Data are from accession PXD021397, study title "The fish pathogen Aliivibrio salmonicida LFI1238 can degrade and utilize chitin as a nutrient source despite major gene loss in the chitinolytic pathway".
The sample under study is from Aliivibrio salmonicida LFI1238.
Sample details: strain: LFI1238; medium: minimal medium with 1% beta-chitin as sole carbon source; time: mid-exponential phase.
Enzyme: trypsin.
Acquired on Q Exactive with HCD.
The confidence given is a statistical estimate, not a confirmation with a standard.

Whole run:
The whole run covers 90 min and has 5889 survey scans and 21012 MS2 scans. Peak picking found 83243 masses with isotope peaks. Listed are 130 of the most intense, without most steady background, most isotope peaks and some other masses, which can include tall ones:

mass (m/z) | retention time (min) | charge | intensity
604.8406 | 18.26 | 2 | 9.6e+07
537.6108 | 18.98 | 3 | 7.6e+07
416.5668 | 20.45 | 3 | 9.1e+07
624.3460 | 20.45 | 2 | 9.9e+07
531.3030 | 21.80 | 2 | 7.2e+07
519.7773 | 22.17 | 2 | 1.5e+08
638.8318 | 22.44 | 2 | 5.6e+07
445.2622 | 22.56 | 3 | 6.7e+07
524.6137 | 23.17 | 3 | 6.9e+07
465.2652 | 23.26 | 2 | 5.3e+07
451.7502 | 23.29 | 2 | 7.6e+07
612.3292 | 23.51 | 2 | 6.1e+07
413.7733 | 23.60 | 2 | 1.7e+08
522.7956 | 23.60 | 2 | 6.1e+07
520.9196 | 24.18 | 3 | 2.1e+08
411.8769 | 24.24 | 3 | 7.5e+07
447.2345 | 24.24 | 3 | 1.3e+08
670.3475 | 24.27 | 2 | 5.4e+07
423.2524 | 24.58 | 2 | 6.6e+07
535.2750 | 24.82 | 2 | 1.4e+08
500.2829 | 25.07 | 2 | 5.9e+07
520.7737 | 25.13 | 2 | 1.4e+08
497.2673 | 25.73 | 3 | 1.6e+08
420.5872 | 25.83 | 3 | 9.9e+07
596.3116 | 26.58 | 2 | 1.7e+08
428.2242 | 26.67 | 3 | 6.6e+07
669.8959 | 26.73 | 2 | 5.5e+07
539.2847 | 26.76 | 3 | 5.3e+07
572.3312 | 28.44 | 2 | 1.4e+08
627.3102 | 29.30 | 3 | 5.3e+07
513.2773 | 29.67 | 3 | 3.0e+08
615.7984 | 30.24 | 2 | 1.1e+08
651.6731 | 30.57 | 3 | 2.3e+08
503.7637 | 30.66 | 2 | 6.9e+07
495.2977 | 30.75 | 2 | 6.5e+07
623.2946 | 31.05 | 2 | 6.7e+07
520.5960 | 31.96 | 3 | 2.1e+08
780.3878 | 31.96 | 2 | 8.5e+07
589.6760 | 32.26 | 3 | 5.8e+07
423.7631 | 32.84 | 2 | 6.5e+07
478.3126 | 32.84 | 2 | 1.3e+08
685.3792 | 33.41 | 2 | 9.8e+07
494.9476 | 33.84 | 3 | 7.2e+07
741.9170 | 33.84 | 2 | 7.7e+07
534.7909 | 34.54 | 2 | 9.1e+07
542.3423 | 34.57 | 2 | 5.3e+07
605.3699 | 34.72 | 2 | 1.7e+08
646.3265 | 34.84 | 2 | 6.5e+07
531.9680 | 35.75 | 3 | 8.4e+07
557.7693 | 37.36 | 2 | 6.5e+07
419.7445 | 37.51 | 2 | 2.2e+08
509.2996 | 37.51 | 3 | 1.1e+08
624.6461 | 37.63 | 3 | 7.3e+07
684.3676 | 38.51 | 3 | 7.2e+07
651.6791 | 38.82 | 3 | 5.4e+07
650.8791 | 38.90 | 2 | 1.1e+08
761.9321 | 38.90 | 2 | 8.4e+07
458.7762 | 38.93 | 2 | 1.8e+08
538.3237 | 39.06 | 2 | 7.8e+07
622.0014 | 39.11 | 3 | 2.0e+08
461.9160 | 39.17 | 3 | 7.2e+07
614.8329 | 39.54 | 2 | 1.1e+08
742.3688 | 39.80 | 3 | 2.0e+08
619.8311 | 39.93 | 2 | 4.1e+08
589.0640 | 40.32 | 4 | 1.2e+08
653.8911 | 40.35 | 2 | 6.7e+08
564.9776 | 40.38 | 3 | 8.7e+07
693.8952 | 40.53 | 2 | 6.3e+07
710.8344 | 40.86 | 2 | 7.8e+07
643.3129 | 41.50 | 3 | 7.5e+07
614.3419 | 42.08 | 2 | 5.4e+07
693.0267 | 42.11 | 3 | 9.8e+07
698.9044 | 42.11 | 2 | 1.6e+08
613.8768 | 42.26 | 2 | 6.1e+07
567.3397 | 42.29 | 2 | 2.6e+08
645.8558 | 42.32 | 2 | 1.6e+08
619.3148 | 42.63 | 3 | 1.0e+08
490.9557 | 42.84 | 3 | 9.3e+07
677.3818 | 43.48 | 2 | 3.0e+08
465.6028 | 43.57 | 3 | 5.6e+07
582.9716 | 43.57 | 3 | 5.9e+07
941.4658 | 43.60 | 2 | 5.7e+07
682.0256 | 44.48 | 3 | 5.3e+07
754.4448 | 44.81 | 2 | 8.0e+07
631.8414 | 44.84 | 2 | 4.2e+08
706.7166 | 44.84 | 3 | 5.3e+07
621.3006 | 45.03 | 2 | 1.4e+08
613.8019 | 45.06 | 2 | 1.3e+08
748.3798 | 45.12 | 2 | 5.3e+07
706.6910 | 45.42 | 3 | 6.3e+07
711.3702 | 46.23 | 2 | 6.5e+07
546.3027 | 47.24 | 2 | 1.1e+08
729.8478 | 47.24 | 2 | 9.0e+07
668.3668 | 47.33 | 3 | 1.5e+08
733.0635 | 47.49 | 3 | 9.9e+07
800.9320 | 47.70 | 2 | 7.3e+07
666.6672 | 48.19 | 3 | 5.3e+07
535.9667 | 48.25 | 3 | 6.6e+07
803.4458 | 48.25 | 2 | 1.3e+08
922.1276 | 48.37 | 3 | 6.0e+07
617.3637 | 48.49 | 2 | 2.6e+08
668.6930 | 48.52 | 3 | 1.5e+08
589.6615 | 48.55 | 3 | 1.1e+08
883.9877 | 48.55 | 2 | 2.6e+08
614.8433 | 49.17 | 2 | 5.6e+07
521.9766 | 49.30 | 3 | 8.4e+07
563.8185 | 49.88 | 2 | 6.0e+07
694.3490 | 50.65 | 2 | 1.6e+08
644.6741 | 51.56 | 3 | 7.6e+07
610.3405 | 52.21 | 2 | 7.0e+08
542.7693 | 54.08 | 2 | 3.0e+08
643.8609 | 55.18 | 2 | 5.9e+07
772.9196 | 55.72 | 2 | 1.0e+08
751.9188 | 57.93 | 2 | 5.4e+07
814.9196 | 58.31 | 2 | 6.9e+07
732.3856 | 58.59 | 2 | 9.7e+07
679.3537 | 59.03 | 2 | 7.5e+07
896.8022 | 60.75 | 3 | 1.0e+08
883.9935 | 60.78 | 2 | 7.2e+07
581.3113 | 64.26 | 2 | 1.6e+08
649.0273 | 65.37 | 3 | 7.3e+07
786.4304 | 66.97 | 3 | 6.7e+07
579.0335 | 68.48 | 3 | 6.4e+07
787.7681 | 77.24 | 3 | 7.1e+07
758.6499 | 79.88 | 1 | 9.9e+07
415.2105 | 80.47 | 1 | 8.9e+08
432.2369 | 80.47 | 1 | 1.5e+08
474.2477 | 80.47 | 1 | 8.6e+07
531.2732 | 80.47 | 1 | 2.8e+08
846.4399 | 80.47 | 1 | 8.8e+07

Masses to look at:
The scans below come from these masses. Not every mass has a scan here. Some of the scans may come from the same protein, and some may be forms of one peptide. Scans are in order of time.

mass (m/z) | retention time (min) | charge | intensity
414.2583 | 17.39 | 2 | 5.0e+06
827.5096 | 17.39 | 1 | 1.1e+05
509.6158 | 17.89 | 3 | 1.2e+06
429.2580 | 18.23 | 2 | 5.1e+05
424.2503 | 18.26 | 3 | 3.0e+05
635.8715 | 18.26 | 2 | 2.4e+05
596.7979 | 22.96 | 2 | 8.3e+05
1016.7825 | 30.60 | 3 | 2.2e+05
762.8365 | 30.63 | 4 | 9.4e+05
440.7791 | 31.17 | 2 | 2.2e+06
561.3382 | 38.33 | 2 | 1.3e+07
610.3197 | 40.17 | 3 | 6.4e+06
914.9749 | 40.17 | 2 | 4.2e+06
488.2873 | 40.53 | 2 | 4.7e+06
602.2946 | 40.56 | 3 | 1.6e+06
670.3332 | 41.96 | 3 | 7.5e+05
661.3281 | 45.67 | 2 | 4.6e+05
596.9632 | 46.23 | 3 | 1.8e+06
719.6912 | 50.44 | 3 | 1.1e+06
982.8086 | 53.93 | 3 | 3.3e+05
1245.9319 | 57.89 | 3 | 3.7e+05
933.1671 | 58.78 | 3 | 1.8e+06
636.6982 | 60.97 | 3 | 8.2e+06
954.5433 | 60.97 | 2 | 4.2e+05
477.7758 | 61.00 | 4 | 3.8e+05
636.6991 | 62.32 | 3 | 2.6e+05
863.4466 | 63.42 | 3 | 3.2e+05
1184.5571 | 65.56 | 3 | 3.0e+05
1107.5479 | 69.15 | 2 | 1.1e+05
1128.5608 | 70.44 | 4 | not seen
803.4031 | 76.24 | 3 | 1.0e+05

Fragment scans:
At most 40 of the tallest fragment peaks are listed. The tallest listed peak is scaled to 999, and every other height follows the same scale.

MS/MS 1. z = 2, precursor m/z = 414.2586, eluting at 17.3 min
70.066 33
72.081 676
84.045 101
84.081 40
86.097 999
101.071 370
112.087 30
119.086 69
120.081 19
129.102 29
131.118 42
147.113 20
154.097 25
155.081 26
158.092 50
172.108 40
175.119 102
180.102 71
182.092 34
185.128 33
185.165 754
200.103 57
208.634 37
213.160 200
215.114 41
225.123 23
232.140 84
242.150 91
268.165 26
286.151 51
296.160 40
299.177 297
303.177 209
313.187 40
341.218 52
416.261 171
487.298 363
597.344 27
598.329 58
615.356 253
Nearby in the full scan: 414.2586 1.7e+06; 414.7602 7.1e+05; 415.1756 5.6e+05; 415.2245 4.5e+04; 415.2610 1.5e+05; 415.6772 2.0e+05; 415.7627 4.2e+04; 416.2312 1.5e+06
Ions assigned: y1 = 175.119, y2 = 232.140, y3 = 303.177, y4 = 416.261, y4²⁺ = 208.634, y5 = 487.298, y6 = 615.356, b2 = 213.160, b3 = 341.218, y1-NH3 = 158.092, y2-NH3 = 215.114, y3-NH3 = 286.151, y6-NH3 = 598.329, a2 = 185.165, internal-QA-CO = 172.108, internal-AI = 185.128, internal-QA = 200.103, internal-LQ = 242.150, internal-LQA = 313.187, imm(V) = 72.081, imm(Q-NH3) = 84.045, imm(L/I) = 86.097, imm(Q) = 101.071, imm(R-NH3) = 112.087
Best candidate: VLQAIAGR
Estimated probability: 99%
From: Exported protein (VSAL_I0430, B6ELQ2)

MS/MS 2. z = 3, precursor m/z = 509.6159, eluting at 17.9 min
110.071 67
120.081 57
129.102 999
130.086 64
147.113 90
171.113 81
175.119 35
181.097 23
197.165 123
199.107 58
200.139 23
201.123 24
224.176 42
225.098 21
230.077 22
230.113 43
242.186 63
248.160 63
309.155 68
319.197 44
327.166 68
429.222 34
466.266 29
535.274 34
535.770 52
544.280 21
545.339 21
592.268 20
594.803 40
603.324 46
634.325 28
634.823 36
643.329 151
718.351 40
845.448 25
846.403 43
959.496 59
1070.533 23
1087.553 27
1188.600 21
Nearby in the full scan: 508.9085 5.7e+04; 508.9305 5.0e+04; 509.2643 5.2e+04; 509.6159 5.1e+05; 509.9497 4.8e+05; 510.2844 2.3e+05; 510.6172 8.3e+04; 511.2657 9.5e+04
Ions assigned: y1 = 147.113, y2 = 248.160, y3 = 319.197, y4 = 466.266, y5 = 603.324, y6 = 718.351, y7 = 846.403, y8 = 959.496, y9 = 1087.553, y9²⁺ = 544.280, y10 = 1188.600, y10²⁺ = 594.803, y11²⁺ = 643.329, y11³⁺ = 429.222, b2 = 242.186, y1-H2O = 129.102, y1-NH3 = 130.086, y9-NH3 = 1070.533, y9-H2O²⁺ = 535.274, y9-NH3²⁺ = 535.770, y11-H2O²⁺ = 634.325, y11-NH3²⁺ = 634.823, b2-H2O = 224.176, internal-PT-CO = 171.113, internal-PT-H2O = 181.097, internal-PT = 199.107, internal-TQ = 230.113, internal-PTQ-H2O = 309.155, internal-PTQ = 327.166, imm(H) = 110.071, imm(F) = 120.081
Best candidate: KIPTQLQDHFATK
Estimated probability: 99%
From: ParA chromosome partitioning protein (VSAL_I0058, B6EP07)

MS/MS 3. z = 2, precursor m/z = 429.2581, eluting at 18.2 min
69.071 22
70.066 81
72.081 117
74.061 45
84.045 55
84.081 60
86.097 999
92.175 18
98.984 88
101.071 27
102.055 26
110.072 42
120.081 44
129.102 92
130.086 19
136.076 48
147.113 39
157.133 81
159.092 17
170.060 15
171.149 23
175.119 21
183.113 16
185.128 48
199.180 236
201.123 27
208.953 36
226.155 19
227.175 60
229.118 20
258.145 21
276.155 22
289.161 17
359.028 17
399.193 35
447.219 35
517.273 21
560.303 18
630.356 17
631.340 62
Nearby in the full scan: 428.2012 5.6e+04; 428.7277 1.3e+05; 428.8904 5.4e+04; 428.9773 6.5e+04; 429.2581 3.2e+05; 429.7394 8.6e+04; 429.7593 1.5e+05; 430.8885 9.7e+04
Ions assigned: y1 = 147.113, y2 = 276.155, y4 = 447.219, y5 = 560.303, y6 = 631.340, b2 = 227.175, y1-H2O = 129.102, y1-NH3 = 130.086, y2-H2O = 258.145, a2 = 199.180, internal-IA-CO = 157.133, internal-IA = 185.128, imm(E-H2O) = 84.045, imm(K-NH3) = 84.081, imm(L/I) = 86.097, imm(E) = 102.055
Best candidate: IIAIGNEK
Estimated probability: 99%
From: ParA chromosome partitioning protein (VSAL_I0058, B6EP07)

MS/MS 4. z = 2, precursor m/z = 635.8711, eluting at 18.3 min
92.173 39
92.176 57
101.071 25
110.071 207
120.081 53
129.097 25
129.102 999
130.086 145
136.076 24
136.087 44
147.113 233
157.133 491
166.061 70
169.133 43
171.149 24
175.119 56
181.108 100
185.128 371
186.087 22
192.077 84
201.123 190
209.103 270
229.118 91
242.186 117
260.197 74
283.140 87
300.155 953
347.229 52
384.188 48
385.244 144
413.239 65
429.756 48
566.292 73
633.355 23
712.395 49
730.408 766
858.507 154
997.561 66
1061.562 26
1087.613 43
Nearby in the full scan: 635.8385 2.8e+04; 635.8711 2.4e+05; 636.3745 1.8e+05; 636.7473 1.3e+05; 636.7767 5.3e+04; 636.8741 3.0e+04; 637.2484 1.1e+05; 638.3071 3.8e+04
Ions assigned: y1 = 147.113, y2 = 260.197, y3 = 347.229, y6 = 633.355, y7 = 730.408, y8 = 858.507, y8²⁺ = 429.756, b2 = 185.128, b3 = 300.155, b4 = 413.239, y1-H2O = 129.102, y1-NH3 = 130.086, y2-H2O = 242.186, y7-H2O = 712.395, a2 = 157.133, a4 = 385.244, internal-GQ = 186.087, internal-SI = 201.123, internal-LD = 229.118, internal-PGQ = 283.140, internal-PGQT = 384.188, imm(Q) = 101.071
Best candidate: ALDIKPGQTSIK
Estimated probability: 99%
From: S-(hydroxymethyl)glutathione dehydrogenase (adhC, B6EH04)

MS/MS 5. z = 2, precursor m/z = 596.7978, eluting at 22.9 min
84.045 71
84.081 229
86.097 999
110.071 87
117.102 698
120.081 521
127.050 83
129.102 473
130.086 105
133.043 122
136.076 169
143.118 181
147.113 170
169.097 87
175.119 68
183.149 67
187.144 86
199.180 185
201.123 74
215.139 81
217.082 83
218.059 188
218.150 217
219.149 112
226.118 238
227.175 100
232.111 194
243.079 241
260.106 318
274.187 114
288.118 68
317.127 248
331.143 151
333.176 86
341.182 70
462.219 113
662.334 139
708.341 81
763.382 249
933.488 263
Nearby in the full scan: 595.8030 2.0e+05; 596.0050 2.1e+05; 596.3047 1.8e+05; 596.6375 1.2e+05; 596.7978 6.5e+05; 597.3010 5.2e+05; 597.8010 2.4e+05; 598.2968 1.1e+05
Ions assigned: y1 = 147.113, y2 = 218.150, y3 = 333.176, y4 = 462.219, y6 = 662.334, y7 = 763.382, y9 = 933.488, b2 = 260.106, b3 = 317.127, y1-H2O = 129.102, y1-NH3 = 130.086, y2-NH3 = 201.123, a2 = 232.111, internal-LT-CO = 187.144, internal-LT = 215.139, internal-C[Carbamidomethyl]G = 218.059, internal-C[Carbamidomethyl]GL = 331.143, imm(E-H2O) = 84.045, imm(K-NH3) = 84.081, imm(L/I) = 86.097, imm(C(cam)) = 133.043
Best candidate: VC[Carbamidomethyl]GLTSIEDAK
Estimated probability: 99%
From: Multifunctional fusion protein (trpC, B6EJA4)

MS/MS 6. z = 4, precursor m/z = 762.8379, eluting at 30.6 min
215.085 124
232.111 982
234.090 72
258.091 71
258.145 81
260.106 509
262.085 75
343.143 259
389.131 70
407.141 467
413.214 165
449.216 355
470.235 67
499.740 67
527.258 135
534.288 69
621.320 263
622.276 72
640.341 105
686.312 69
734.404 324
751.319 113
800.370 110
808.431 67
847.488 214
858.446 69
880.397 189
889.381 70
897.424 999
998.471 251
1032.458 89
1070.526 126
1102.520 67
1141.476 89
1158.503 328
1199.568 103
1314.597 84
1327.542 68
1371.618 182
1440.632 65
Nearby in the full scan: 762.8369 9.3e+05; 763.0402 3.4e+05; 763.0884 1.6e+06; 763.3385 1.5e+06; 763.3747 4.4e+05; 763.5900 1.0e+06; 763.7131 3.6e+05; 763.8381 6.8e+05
Ions assigned: y3 = 413.214, y4 = 527.258, y5 = 640.341, y6 = 800.370, y7 = 897.424, y7²⁺ = 449.216, y8 = 998.471, y8²⁺ = 499.740, y9 = 1158.503, b2 = 260.106, b3 = 407.141, y2-H2O = 258.145, y7-NH3 = 880.397, y9-NH3 = 1141.476, b3-CH4SO = 343.143, b3-H2O = 389.131, a2 = 232.111, internal-C[Carbamidomethyl]T-CO = 234.090, internal-PC[Carbamidomethyl] = 258.091, internal-C[Carbamidomethyl]T = 262.085, internal-PDTR = 470.235, internal-PC[Carbamidomethyl]LNH = 622.276, internal-PC[Carbamidomethyl]LNHE = 751.319
Best candidate: C[Carbamidomethyl]VM[Oxidation]PDTRPGIAFDENGIC[Carbamidomethyl]TPC[Carbamidomethyl]LNHEK via the M+1 peak
Estimated probability: 90%
From: Putative outer membrane protein (VSAL_I0165, B6EPC2)

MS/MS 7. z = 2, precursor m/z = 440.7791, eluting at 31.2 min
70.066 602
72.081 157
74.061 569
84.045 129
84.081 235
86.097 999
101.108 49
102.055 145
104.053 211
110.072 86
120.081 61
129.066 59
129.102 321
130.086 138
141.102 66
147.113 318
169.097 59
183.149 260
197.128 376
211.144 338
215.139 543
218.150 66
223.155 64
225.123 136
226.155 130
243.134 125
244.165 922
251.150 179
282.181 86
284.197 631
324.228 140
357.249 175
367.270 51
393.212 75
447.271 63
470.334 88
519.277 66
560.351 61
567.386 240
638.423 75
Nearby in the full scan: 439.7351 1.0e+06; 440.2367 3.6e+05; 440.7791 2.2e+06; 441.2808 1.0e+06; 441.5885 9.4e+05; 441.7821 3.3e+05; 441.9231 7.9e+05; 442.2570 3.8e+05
Ions assigned: y1 = 147.113, y2 = 244.165, y3 = 357.249, y4 = 470.334, y5 = 567.386, y5²⁺ = 284.197, y6 = 638.423, b2 = 243.134, y1-H2O = 129.102, y1-NH3 = 130.086, y2-H2O = 226.155, b2-H2O = 225.123, b4-H2O = 393.212, a1 = 102.055, a2 = 215.139, internal-AP-CO = 141.102, internal-AP = 169.097, internal-PL-CO = 183.149, internal-PL = 211.144, internal-LAP = 282.181, internal-PLL = 324.228, imm(P) = 70.066, imm(E-H2O) = 84.045, imm(K-NH3) = 84.081, imm(L/I) = 86.097, imm(K) = 101.108
Best candidate: ELAPLLPK
Estimated probability: 99%
From: Multifunctional fusion protein (trpC, B6EJA4)

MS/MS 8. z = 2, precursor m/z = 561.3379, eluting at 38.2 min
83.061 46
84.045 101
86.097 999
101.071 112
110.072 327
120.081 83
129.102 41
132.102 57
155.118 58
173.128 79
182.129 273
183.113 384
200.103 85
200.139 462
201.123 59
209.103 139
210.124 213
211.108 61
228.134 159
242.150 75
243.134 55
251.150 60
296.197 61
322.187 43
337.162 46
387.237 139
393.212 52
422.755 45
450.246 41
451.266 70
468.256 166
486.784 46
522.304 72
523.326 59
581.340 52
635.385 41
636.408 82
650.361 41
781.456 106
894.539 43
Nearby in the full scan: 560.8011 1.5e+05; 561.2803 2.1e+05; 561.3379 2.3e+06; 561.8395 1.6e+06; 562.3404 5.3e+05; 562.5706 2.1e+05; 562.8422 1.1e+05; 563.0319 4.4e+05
Ions assigned: y1 = 132.102, y4 = 468.256, y5 = 581.340, y7 = 781.456, y8 = 894.539, b2 = 228.134, y2-H2O = 242.150, y2-NH3 = 243.134, y4-H2O = 450.246, b2-H2O = 210.124, b2-NH3 = 211.108, b5-H2O = 523.326, b6-H2O = 636.408, b7-H2O²⁺ = 387.237, b8-H2O²⁺ = 422.755, b9-H2O²⁺ = 486.784, a1 = 101.071, a2 = 200.139, internal-IS-CO = 173.128, internal-IS-H2O = 183.113, internal-AQ = 200.103, internal-IS = 201.123, internal-HA = 209.103, internal-IH = 251.150, internal-IHA = 322.187, internal-HAQ = 337.162, internal-SLIH = 451.266, imm(Q-NH3) = 84.045, imm(L/I) = 86.097, imm(H) = 110.072
Best candidate: QVISLIHAQL
Estimated probability: 99%
From: Exported protein (VSAL_I0430, B6ELQ2)

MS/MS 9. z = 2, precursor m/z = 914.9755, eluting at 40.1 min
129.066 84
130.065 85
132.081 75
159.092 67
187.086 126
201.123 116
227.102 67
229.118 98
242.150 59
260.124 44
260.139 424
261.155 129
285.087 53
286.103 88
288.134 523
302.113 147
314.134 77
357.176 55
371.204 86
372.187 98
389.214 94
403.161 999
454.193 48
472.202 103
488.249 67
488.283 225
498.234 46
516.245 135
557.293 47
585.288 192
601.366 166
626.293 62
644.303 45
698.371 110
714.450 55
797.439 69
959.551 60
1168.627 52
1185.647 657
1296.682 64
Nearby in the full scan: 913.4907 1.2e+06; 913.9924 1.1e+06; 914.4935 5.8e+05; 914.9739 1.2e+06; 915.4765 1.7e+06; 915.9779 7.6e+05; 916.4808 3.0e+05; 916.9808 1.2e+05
Ions assigned: y2 = 261.155, y3 = 389.214, y4 = 488.283, y5 = 601.366, y6 = 714.450, y9 = 959.551, y11 = 1185.647, b2 = 288.134, b3 = 403.161, b4 = 516.245, b5 = 644.303, y3-H2O = 371.204, y3-NH3 = 372.187, y11-NH3 = 1168.627, y12-NH3 = 1296.682, b4-H2O = 498.234, b5-H2O = 626.293, a2 = 260.139, a4 = 488.249, internal-DL-CO = 201.123, internal-PE = 227.102, internal-DL = 229.118, internal-LQ = 242.150, internal-WD = 302.113, internal-PES = 314.134, internal-DLQ = 357.176, internal-PESSA = 472.202, internal-PESSAI = 585.288, imm(W) = 159.092
Best candidate: TWDLQPESSAIIVQNK
Estimated probability: 99%
From: Exported protein (VSAL_I0430, B6ELQ2)

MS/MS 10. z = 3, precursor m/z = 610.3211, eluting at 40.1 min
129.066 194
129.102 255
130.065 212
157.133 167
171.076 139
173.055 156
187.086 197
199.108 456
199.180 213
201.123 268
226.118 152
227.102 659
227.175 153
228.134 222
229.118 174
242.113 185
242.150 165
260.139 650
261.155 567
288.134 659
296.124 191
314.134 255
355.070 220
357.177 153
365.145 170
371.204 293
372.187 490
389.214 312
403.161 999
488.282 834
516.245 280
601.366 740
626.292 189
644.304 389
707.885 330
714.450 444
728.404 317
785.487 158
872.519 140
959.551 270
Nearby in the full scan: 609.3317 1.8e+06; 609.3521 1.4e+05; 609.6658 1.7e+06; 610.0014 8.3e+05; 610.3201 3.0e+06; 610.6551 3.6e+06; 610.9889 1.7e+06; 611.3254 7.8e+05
The same neutral mass as scan 9, in a different charge state and at about the same time. Shared peaks include scan 9's b4, b5, y2, y3, y4, y5, y6 and y9.
Ions assigned: y2 = 261.155, y3 = 389.214, y4 = 488.282, y5 = 601.366, y6 = 714.450, y7 = 785.487, y8 = 872.519, y9 = 959.551, b2 = 288.134, b3 = 403.161, b4 = 516.245, b5 = 644.304, y1-H2O = 129.102, y3-H2O = 371.204, y3-NH3 = 372.187, b5-H2O = 626.292, a2 = 260.139, internal-PE-CO = 199.108, internal-II-CO = 199.180, internal-DL-CO = 201.123, internal-QP = 226.118, internal-PE = 227.102, internal-II = 227.175, internal-VQ = 228.134, internal-DL = 229.118, internal-LQ = 242.150, internal-PES-H2O = 296.124, internal-PES = 314.134, internal-DLQ = 357.177
Best candidate: TWDLQPESSAIIVQNK
Estimated probability: 99%
From: Exported protein (VSAL_I0430, B6ELQ2)

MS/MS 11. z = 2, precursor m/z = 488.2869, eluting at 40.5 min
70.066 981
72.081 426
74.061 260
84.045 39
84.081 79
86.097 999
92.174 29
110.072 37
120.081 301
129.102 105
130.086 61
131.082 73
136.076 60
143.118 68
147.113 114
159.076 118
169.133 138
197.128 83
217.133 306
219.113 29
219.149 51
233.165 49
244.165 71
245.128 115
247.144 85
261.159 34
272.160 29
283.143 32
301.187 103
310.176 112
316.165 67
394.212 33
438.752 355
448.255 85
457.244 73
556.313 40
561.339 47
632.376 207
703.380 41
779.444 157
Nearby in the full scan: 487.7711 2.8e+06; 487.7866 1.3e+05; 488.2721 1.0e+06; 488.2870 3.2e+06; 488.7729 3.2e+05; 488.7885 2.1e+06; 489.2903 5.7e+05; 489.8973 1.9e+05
Ions assigned: y1 = 147.113, y2 = 244.165, y3 = 301.187, y4 = 448.255, y5 = 561.339, y6 = 632.376, y7 = 779.444, y8²⁺ = 438.752, b2 = 197.128, y1-H2O = 129.102, y1-NH3 = 130.086, a2 = 169.133, internal-PF-CO = 217.133, internal-FA = 219.113, internal-IF-CO = 233.165, internal-PF = 245.128, internal-IF = 261.159, internal-PFA = 316.165, imm(P) = 70.066, imm(V) = 72.081, imm(K-NH3) = 84.081, imm(L/I) = 86.097, imm(F) = 120.081
Best candidate: VPFAIFGPK
Estimated probability: 99%
From: Membrane associated sulfatase (VSAL_I0181, B6EPD8)
Probable second peptide in the scan: TGIFVFYK/2 at m/z 487.77, with b2 = 159.076, b3 = 272.160, y2 = 310.176, y3 = 457.244, y4 = 556.313, y5 = 703.380

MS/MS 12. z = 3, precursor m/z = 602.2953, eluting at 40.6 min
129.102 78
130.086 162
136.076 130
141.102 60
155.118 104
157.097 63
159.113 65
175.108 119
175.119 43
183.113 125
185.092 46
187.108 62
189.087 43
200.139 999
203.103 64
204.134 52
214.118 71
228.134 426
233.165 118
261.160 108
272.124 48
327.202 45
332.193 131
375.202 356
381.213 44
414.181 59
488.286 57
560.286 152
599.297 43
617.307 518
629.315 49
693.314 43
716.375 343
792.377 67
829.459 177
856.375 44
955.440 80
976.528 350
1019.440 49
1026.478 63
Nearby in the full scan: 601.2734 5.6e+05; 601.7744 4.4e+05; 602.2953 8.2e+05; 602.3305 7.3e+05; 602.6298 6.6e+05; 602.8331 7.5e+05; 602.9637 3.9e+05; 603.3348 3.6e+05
Ions assigned: y1 = 175.119, y5 = 693.314, y6 = 856.375, y7 = 1019.440, b2 = 203.103, y5-CH4SO = 629.315, y6-CH4SO = 792.377, y7-CH4SO = 955.440, y8-CH4SO = 1026.478, b2-H2O = 185.092, b3-H2O = 272.124, a2 = 175.108, imm(Y) = 136.076
Best candidate: TTSVVNLAYYFSHM[Oxidation]R
Estimated probability: 90%
From: ParA chromosome partitioning protein (VSAL_I0058, B6EP07)
Probable second peptide in the scan: NIFLVGPMGAGK/2 at m/z 602.33, with y2 = 204.134, b2 = 228.134, y4 = 332.193, b3 = 375.202, b4 = 488.286, y6 = 560.286, y7 = 617.307, y8 = 716.375, y9 = 829.459, y10 = 976.528

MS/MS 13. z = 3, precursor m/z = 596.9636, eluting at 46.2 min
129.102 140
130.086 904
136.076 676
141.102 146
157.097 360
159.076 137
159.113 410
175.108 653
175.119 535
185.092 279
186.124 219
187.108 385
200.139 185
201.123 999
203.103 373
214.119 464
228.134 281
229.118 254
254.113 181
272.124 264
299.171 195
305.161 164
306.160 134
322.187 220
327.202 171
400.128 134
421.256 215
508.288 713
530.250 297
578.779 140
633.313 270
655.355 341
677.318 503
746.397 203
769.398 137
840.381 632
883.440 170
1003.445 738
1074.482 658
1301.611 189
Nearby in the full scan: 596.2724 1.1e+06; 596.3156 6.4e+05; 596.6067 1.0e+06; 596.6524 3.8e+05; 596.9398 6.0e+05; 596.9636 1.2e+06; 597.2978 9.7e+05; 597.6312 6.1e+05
Relative to scan 12, this peptide measures about 16.00 Da lighter. Recurring here: scan 12's b2 and y1. Moved by the same mass: that scan's y5 to 677.318, y6 to 840.381, y7 to 1003.445.
Ions assigned: y1 = 175.119, y2 = 306.160, y4 = 530.250, y5 = 677.318, y6 = 840.381, y7 = 1003.445, y8 = 1074.482, y10 = 1301.611, b2 = 203.103, b2-H2O = 185.092, b3-H2O = 272.124, a2 = 175.108, internal-SV-CO = 159.113, internal-VN-CO = 186.124, internal-SV = 187.108, internal-NL-CO = 200.139, internal-VN = 214.119, internal-NL = 228.134, internal-NLA = 299.171, internal-VNL = 327.202, imm(Y) = 136.076
Best candidate: TTSVVNLAYYFSHMR
Estimated probability: 99%
From: ParA chromosome partitioning protein (VSAL_I0058, B6EP07)
Probable second peptide in the scan: DLQQC[Carbamidomethyl]MQNNFSVFR/3 at m/z 596.27, with b2 = 229.118, y2 = 322.187, y3 = 421.256, y4 = 508.288, y5 = 655.355, y6 = 769.398, y7 = 883.440

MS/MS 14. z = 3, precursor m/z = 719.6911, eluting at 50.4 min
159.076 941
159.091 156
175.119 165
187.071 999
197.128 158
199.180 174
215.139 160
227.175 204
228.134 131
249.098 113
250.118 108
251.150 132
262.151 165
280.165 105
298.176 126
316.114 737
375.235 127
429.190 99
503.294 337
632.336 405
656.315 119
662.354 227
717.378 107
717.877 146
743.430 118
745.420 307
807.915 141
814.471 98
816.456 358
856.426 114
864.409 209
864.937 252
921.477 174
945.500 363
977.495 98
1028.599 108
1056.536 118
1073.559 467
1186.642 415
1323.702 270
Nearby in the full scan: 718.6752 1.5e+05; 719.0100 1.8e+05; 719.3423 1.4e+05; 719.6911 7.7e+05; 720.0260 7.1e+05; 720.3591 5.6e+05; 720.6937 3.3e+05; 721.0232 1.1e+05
Ions assigned: y1 = 175.119, y2 = 262.151, y3 = 375.235, y4 = 503.294, y5 = 632.336, y6 = 745.420, y7 = 816.456, y8 = 945.500, y9 = 1073.559, y10 = 1186.642, y11 = 1323.702, y11²⁺ = 662.354, y13²⁺ = 807.915, y14²⁺ = 864.937, y15²⁺ = 921.477, b2 = 187.071, b3 = 316.114, y9-NH3 = 1056.536, y12-H2O²⁺ = 717.378, y14-NH3²⁺ = 856.426, y16-NH3²⁺ = 977.495, a2 = 159.076, internal-LN = 228.134, internal-HL = 251.150, internal-YQH = 429.190, y12-H2O²⁺+i = 717.877
Best candidate: DAELNYQHLQEALEQISR
Estimated probability: 99%
From: Membrane associated sulfatase (VSAL_I0181, B6EPD8)

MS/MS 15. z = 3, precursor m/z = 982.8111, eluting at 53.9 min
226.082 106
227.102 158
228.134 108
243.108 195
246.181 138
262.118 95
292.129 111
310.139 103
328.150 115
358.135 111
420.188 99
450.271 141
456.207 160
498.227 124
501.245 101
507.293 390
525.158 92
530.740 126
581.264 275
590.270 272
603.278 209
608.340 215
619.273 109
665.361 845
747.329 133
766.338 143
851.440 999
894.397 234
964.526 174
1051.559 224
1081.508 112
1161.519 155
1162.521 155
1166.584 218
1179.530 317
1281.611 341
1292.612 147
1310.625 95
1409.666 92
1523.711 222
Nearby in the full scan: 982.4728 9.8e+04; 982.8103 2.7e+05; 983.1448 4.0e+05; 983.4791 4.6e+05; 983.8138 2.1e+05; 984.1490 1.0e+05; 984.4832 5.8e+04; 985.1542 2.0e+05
Ions assigned: y2 = 246.181, y4 = 450.271, y5 = 507.293, y6 = 608.340, y7 = 665.361, y8 = 851.440, y9 = 964.526, y10 = 1051.559, y11 = 1166.584, y12 = 1281.611, y13 = 1409.666, y14 = 1523.711, b5 = 603.278, b6 = 766.338, b7 = 894.397, b11 = 1310.625, b10-H2O = 1179.530, b11-H2O = 1292.612, internal-PE = 227.102, internal-IN = 228.134, internal-NQ = 243.108, internal-GGF = 262.118, internal-QY = 292.129, internal-PET-H2O = 310.139, internal-PET = 328.150, internal-NQD = 358.135, internal-QYQ = 420.188, internal-PETQ = 456.207, internal-PETQY = 619.273, internal-PETQYQ = 747.329
Best candidate: FPETQYQTTTIINQDDSIWGTGGFVK
Estimated probability: 99%
From: Exported protein (VSAL_I0430, B6ELQ2)

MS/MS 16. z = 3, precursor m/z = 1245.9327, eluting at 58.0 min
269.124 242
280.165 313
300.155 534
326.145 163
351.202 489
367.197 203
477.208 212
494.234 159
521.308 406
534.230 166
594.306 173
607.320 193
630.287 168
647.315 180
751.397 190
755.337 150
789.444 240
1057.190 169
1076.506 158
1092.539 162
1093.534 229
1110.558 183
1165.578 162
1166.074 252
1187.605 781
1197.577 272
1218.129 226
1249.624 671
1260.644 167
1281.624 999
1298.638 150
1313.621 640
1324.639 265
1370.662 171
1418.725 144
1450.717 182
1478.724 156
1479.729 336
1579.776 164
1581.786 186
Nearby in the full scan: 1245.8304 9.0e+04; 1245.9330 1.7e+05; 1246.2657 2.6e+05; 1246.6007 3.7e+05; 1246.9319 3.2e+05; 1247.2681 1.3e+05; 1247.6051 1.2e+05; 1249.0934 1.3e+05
Ions assigned: y7 = 789.444, y10 = 1187.605, y10²⁺ = 594.306, y12 = 1478.724, y13 = 1579.776, y11-NH3 = 1298.638, b3-H2O = 280.165
Best candidate: TVPTVSIDNYGEIFFEDSAATYQPWDSEQLKGK
Estimated probability: 60%
Alternative assignments: something else 40%
From: Exported protein (VSAL_I0430, B6ELQ2), if the peptide is right

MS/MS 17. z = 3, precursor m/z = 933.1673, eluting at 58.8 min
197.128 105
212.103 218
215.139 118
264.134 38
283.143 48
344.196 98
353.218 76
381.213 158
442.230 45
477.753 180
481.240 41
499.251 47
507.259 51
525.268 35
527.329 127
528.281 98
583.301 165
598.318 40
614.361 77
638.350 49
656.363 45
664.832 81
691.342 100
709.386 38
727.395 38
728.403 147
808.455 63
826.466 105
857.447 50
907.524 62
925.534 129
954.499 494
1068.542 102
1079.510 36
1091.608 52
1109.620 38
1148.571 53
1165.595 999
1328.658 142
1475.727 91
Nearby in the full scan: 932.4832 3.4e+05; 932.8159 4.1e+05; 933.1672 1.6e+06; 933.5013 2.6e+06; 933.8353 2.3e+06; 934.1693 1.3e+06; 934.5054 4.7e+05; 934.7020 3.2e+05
Ions assigned: none made
Best candidate: unassigned

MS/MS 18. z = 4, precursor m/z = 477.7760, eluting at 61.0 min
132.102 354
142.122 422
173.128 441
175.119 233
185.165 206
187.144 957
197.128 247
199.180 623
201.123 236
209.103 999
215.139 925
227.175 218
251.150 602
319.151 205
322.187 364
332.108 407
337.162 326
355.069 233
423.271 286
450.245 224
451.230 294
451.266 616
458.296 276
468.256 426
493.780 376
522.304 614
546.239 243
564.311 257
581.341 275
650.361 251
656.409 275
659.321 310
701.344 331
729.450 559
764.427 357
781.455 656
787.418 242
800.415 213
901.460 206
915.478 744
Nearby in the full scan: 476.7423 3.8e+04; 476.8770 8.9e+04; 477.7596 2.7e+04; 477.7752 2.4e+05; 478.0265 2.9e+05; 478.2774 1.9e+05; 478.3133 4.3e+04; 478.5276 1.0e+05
Compared with scan 8, this peptide measures about 786.41 Da heavier. Recurring here: scan 8's y1, y4, y5 and y7.
Ions assigned: y1 = 132.102, y4 = 468.256, y5 = 581.341, y7 = 781.455, b2 = 215.139, b5 = 546.239, b6 = 659.321, b7 = 787.418, b8 = 915.478, y4-H2O = 450.245, y4-NH3 = 451.230, y7-NH3 = 764.427, b2-H2O = 197.128, a2 = 187.144, internal-IHA = 322.187, internal-SDE = 332.108, internal-HAQ = 337.162, internal-SLIH = 451.266
Best candidate: LTSDEIKQVISLIHAQL
Estimated probability: 99%
From: Exported protein (VSAL_I0430, B6ELQ2)

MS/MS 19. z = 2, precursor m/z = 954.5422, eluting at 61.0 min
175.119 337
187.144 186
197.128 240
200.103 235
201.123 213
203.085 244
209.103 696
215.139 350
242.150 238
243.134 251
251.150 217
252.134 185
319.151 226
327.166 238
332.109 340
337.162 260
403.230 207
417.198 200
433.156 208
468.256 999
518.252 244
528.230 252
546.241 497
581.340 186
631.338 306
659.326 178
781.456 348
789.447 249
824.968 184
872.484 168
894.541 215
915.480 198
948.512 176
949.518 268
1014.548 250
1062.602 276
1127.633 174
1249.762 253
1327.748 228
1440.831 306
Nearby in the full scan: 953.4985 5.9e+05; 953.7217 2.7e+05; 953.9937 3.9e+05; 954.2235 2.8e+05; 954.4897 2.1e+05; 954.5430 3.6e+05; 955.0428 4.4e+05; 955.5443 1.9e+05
The same neutral mass as scan 18, in a different charge state and at about the same time. Recurring here: that scan's b2, b5, b6, b8, y4, y5 and y7.
Ions assigned: y4 = 468.256, y5 = 581.340, y7 = 781.456, y8 = 894.541, y11 = 1249.762, b2 = 215.139, b4 = 417.198, b5 = 546.241, b6 = 659.326, b8 = 915.480, b9 = 1014.548, b10 = 1127.633, b12 = 1327.748, b13 = 1440.831, b14²⁺ = 789.447, b15²⁺ = 824.968, y2-H2O = 242.150, y2-NH3 = 243.134, b2-H2O = 197.128, b5-H2O = 528.230, a2 = 187.144, internal-AQ = 200.103, internal-IS = 201.123, internal-HA = 209.103, internal-IH = 251.150, internal-SDE = 332.109, internal-HAQ = 337.162, internal-TSDE = 433.156
Best candidate: LTSDEIKQVISLIHAQL
Estimated probability: 99%
From: Exported protein (VSAL_I0430, B6ELQ2)

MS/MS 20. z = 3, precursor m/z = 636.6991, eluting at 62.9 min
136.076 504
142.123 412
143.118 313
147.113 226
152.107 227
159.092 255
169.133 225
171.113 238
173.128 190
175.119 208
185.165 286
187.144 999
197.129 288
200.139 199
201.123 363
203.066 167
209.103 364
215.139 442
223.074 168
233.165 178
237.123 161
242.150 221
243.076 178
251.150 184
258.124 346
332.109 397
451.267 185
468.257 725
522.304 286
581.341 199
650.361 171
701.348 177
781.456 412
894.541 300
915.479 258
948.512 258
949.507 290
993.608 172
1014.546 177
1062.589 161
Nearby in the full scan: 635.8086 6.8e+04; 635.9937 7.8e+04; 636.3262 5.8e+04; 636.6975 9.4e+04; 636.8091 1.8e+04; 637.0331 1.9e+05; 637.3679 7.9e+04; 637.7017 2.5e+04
The same neutral mass as scan 18, in a different charge state, but 2 min later. The peaks in common include that scan's b2, b8, y4, y5 and y7.
Ions assigned: y4 = 468.257, y5 = 581.341, y7 = 781.456, y8 = 894.541, y9 = 993.608, b2 = 215.139, b8 = 915.479, b9 = 1014.546, y2-H2O = 242.150, b2-H2O = 197.129, a2 = 187.144, internal-SDE = 332.109, internal-SLIH = 451.267
Best candidate: LTSDEIKQVISLIHAQL
Estimated probability: 90%
From: Exported protein (VSAL_I0430, B6ELQ2)

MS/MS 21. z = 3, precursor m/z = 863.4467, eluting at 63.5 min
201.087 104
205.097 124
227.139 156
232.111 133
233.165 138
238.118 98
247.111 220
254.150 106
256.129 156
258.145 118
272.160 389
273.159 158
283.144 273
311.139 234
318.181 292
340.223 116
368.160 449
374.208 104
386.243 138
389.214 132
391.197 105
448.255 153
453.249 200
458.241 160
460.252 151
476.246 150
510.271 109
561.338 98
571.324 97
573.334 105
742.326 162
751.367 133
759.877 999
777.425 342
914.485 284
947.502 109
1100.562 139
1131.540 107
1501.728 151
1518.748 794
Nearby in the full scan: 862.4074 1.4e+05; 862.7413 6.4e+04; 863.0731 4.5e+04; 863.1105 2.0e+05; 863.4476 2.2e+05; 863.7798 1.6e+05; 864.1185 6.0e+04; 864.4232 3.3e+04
Ions assigned: y3 = 389.214, y4 = 460.252, y5 = 573.334, y7 = 777.425, y8 = 914.485, y9 = 1100.562, y13 = 1518.748, y13²⁺ = 759.877, b3 = 272.160, b5 = 476.246, y2-NH3 = 258.145, y13-NH3 = 1501.728, y13-NH3²⁺ = 751.367, b3-H2O = 254.150, b5-H2O = 458.241, b6-H2O = 571.324, a5 = 448.255, internal-FG = 205.097, internal-PGT-H2O = 238.118, internal-PGT = 256.129, internal-FY-CO = 283.144, internal-FY = 311.139, internal-GIF = 318.181, internal-FYG = 368.160, internal-PGTYWH = 742.326
Best candidate: TGIFGLFYGIPGTYWHGFLANQK via the M+1 peak
Estimated probability: 90%
From: Membrane associated sulfatase (VSAL_I0181, B6EPD8)

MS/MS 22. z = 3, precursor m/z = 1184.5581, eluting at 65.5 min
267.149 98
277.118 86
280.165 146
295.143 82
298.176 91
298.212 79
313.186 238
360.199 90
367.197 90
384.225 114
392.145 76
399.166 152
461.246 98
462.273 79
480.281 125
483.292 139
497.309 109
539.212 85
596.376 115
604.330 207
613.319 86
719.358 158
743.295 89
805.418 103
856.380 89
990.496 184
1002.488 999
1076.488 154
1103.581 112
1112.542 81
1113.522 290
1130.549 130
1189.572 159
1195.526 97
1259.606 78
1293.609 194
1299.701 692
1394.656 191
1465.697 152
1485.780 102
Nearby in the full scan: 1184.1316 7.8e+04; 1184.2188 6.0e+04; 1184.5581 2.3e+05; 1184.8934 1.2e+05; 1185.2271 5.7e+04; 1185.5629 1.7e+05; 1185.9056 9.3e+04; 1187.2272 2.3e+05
Ions assigned: y5 = 604.330, y6 = 719.358, y8 = 1002.488, y9 = 1130.549, y10 = 1293.609, y11 = 1394.656, y12 = 1465.697, b3 = 298.176, y9-H2O = 1112.542, y9-NH3 = 1113.522, b3-H2O = 280.165, b5-H2O = 480.281, internal-FF-CO = 267.149, internal-FE = 277.118, internal-FF = 295.143, internal-FED = 392.145, internal-PWD = 399.166, internal-FFED = 539.212, internal-PTVSID = 613.319, internal-PWDSEQ = 743.295
Best candidate: TVPTVSIDNYGEIFFEDSAATYQPWDSEQLK via the M+1 peak
Estimated probability: 90%
From: Exported protein (VSAL_I0430, B6ELQ2)

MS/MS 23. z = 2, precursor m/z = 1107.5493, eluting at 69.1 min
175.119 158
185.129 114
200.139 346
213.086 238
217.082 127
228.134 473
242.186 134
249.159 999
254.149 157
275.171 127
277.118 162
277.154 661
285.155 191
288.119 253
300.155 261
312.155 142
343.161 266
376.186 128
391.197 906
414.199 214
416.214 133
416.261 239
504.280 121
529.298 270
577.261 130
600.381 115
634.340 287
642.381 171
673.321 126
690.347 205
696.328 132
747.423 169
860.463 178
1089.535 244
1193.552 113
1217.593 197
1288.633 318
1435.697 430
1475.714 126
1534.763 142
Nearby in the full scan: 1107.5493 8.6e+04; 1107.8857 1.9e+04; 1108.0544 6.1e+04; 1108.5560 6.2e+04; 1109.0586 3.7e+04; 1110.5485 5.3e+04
Ions assigned: y6 = 634.340, y7 = 747.423, b2 = 277.154, b3 = 391.197, b4 = 504.280, b6 = 690.347, b6-NH3 = 673.321, a2 = 249.159, internal-SEA = 288.119, internal-IDA = 300.155, internal-NID = 343.161, internal-NIDA = 414.199, internal-KSEA = 416.214
Best candidate: YINIDALMQEFELKSEALS
Estimated probability: 90%
From: ParA chromosome partitioning protein (VSAL_I0058, B6EP07)

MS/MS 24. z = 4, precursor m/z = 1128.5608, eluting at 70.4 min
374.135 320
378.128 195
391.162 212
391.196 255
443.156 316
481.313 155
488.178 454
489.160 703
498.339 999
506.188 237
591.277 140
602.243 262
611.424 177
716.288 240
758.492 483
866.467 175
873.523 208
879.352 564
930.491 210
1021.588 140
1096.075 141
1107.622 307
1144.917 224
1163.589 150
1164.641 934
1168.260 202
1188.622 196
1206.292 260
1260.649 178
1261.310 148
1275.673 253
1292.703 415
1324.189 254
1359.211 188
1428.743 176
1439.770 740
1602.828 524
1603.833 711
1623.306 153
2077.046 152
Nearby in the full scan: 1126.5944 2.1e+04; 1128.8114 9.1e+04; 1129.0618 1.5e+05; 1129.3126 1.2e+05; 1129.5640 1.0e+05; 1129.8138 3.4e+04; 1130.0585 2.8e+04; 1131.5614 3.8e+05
Ions assigned: y4 = 498.339, y5 = 611.424, y6 = 758.492, y7 = 873.523, y9 = 1107.622, y10 = 1164.641, y11 = 1292.703, y12 = 1439.770, y13 = 1602.828, y15²⁺ = 930.491, y24²⁺ = 1359.211, y28²⁺ = 1623.306, y31³⁺ = 1168.260, b3 = 391.162, b4 = 506.188, y4-NH3 = 481.313, y11-NH3 = 1275.673, b3-NH3 = 374.135, b4-H2O = 488.178, b4-NH3 = 489.160, b5-NH3 = 602.243, b6-NH3 = 716.288, b7-NH3 = 879.352, internal-DFD = 378.128, internal-LNY = 391.196, y13+i = 1603.833
Best candidate: QDFDLNYIASVYNNHASAISVLTDEKYFQGSFDFLPIIR
Estimated probability: 90%
From: Multifunctional fusion protein (trpC, B6EJA4)

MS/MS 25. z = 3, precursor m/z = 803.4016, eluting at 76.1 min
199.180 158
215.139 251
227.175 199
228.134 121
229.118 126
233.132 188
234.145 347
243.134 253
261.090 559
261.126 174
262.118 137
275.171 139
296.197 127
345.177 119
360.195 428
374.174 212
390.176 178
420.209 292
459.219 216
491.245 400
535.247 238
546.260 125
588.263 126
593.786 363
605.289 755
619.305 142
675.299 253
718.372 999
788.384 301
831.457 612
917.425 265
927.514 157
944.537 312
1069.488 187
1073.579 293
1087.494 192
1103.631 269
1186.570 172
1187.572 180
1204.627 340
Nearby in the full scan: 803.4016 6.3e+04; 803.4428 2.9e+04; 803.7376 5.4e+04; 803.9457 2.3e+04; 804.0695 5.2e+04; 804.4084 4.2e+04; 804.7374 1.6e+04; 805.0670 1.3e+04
Ions assigned: y2 = 234.145, y4 = 420.209, y5 = 491.245, y6 = 605.289, y7 = 718.372, y8 = 831.457, y9 = 944.537, y10 = 1073.579, y11 = 1204.627, b2 = 261.126, b3 = 360.195, b5 = 546.260, b6 = 675.299, b7 = 788.384, b8 = 917.425, y3-H2O = 345.177, y6-NH3 = 588.263, y9-NH3 = 927.514, b3-CH4SO = 296.197, b10-H2O = 1087.494, b11-H2O = 1186.570, a2 = 233.132, internal-LI-CO = 199.180, internal-EL-CO = 215.139, internal-LI = 227.175, internal-IN = 228.134, internal-EL = 243.134, internal-ME = 261.090, internal-MEL = 374.174, b11-H2O+i = 1187.572
Best candidate: M[Oxidation]LVGEELESTVMELIINAGESK
Estimated probability: 99%
From: Phosphotransferase system (PTS) component IIA (bglI, B6EGW5)

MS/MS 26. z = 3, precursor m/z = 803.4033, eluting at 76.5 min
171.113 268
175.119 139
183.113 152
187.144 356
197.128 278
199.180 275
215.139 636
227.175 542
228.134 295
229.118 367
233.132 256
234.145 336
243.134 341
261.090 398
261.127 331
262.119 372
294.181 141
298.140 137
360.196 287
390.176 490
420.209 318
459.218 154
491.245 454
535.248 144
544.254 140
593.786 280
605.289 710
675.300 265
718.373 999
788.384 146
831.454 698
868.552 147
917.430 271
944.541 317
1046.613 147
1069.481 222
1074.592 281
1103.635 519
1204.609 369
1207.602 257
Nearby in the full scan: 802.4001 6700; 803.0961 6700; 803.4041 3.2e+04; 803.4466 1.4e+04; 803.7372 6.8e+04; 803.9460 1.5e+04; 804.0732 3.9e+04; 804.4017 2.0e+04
The same precursor as scan 25 and at about the same time. Shared peaks include that scan's b8, y2, y4, y5, y6, y7, y8 and y9.
Ions assigned: y2 = 234.145, y4 = 420.209, y5 = 491.245, y6 = 605.289, y7 = 718.373, y8 = 831.454, y9 = 944.541, b2 = 261.127, b3 = 360.196, b6 = 675.300, b7 = 788.384, b8 = 917.430, b2-CH4SO = 197.128, a2 = 233.132, internal-LI-CO = 199.180, internal-EL-CO = 215.139, internal-LI = 227.175, internal-IN = 228.134, internal-EL = 243.134, internal-ME = 261.090
Best candidate: M[Oxidation]LVGEELESTVMELIINAGESK
Estimated probability: 99%
From: Phosphotransferase system (PTS) component IIA (bglI, B6EGW5)

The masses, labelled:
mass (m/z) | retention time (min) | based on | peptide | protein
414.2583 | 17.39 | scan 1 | VLQAIAGR | Exported protein (B6ELQ2)
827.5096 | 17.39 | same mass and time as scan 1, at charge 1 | VLQAIAGR | Exported protein (B6ELQ2)
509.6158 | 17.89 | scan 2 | KIPTQLQDHFATK | ParA chromosome partitioning protein (B6EP07)
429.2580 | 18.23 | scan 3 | IIAIGNEK | ParA chromosome partitioning protein (B6EP07)
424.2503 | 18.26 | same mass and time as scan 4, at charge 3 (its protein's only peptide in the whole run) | ALDIKPGQTSIK | adhC (rests on one peptide)
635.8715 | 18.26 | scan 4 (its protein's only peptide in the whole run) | ALDIKPGQTSIK | adhC (rests on one peptide)
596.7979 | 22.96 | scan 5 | VC[Carbamidomethyl]GLTSIEDAK | trpC
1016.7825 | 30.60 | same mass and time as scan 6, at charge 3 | C[Carbamidomethyl]VM[Oxidation]PDTRPGIAFDENGIC[Carbamidomethyl]TPC[Carbamidomethyl]LNHEK via the M+1 peak | Putative outer membrane protein (B6EPC2)
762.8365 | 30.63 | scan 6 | C[Carbamidomethyl]VM[Oxidation]PDTRPGIAFDENGIC[Carbamidomethyl]TPC[Carbamidomethyl]LNHEK via the M+1 peak | Putative outer membrane protein (B6EPC2)
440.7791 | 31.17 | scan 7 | ELAPLLPK | trpC
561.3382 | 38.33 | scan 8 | QVISLIHAQL | Exported protein (B6ELQ2)
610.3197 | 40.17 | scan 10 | TWDLQPESSAIIVQNK | Exported protein (B6ELQ2)
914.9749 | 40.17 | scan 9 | TWDLQPESSAIIVQNK | Exported protein (B6ELQ2)
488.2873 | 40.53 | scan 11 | VPFAIFGPK | Membrane associated sulfatase (B6EPD8)
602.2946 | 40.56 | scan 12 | TTSVVNLAYYFSHM[Oxidation]R | ParA chromosome partitioning protein (B6EP07)
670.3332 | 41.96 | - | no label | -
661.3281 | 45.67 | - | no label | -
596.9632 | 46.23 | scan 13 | TTSVVNLAYYFSHMR | ParA chromosome partitioning protein (B6EP07)
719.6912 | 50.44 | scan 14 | DAELNYQHLQEALEQISR | Membrane associated sulfatase (B6EPD8)
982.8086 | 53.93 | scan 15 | FPETQYQTTTIINQDDSIWGTGGFVK | Exported protein (B6ELQ2)
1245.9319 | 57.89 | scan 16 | TVPTVSIDNYGEIFFEDSAATYQPWDSEQLKGK (uncertain) | Exported protein (B6ELQ2), if the peptide is right
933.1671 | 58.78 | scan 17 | no label | -
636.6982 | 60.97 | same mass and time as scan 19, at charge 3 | LTSDEIKQVISLIHAQL | Exported protein (B6ELQ2)
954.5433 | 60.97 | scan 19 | LTSDEIKQVISLIHAQL | Exported protein (B6ELQ2)
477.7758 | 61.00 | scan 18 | LTSDEIKQVISLIHAQL | Exported protein (B6ELQ2)
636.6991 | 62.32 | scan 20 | LTSDEIKQVISLIHAQL | Exported protein (B6ELQ2)
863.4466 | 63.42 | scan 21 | TGIFGLFYGIPGTYWHGFLANQK via the M+1 peak | Membrane associated sulfatase (B6EPD8)
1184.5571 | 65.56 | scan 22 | TVPTVSIDNYGEIFFEDSAATYQPWDSEQLK via the M+1 peak | Exported protein (B6ELQ2)
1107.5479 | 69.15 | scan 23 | YINIDALMQEFELKSEALS | ParA chromosome partitioning protein (B6EP07)
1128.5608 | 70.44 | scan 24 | QDFDLNYIASVYNNHASAISVLTDEKYFQGSFDFLPIIR | trpC
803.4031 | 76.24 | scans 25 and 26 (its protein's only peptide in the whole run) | M[Oxidation]LVGEELESTVMELIINAGESK | bglI (rests on one peptide)

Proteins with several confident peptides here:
- Scans 1, 8, 9, 10, 15, 18, 19, 20 and 22: 6 peptides of Exported protein (VSAL_I0430, B6ELQ2). These scans cover residues 28-58, 63-70, 89-114, 140-155 and 167-183 of its 183 residues. Scan 16 may belong here too.
- Scans 2, 3, 12, 13 and 23: 4 peptides of ParA chromosome partitioning protein (VSAL_I0058, B6EP07). These scans cover residues 4-11, 17-31, 195-207 and 247-265 of its 265 residues.
- Scans 5, 7 and 24: 3 peptides of Multifunctional fusion protein (trpC, B6EJA4). These scans cover residues 81-119, 215-222 and 274-284 of its 470 residues.
- Scans 11, 14 and 21: 3 peptides of Membrane associated sulfatase (VSAL_I0181, B6EPD8). These scans cover residues 298-320, 499-507 and 597-614 of its 617 residues.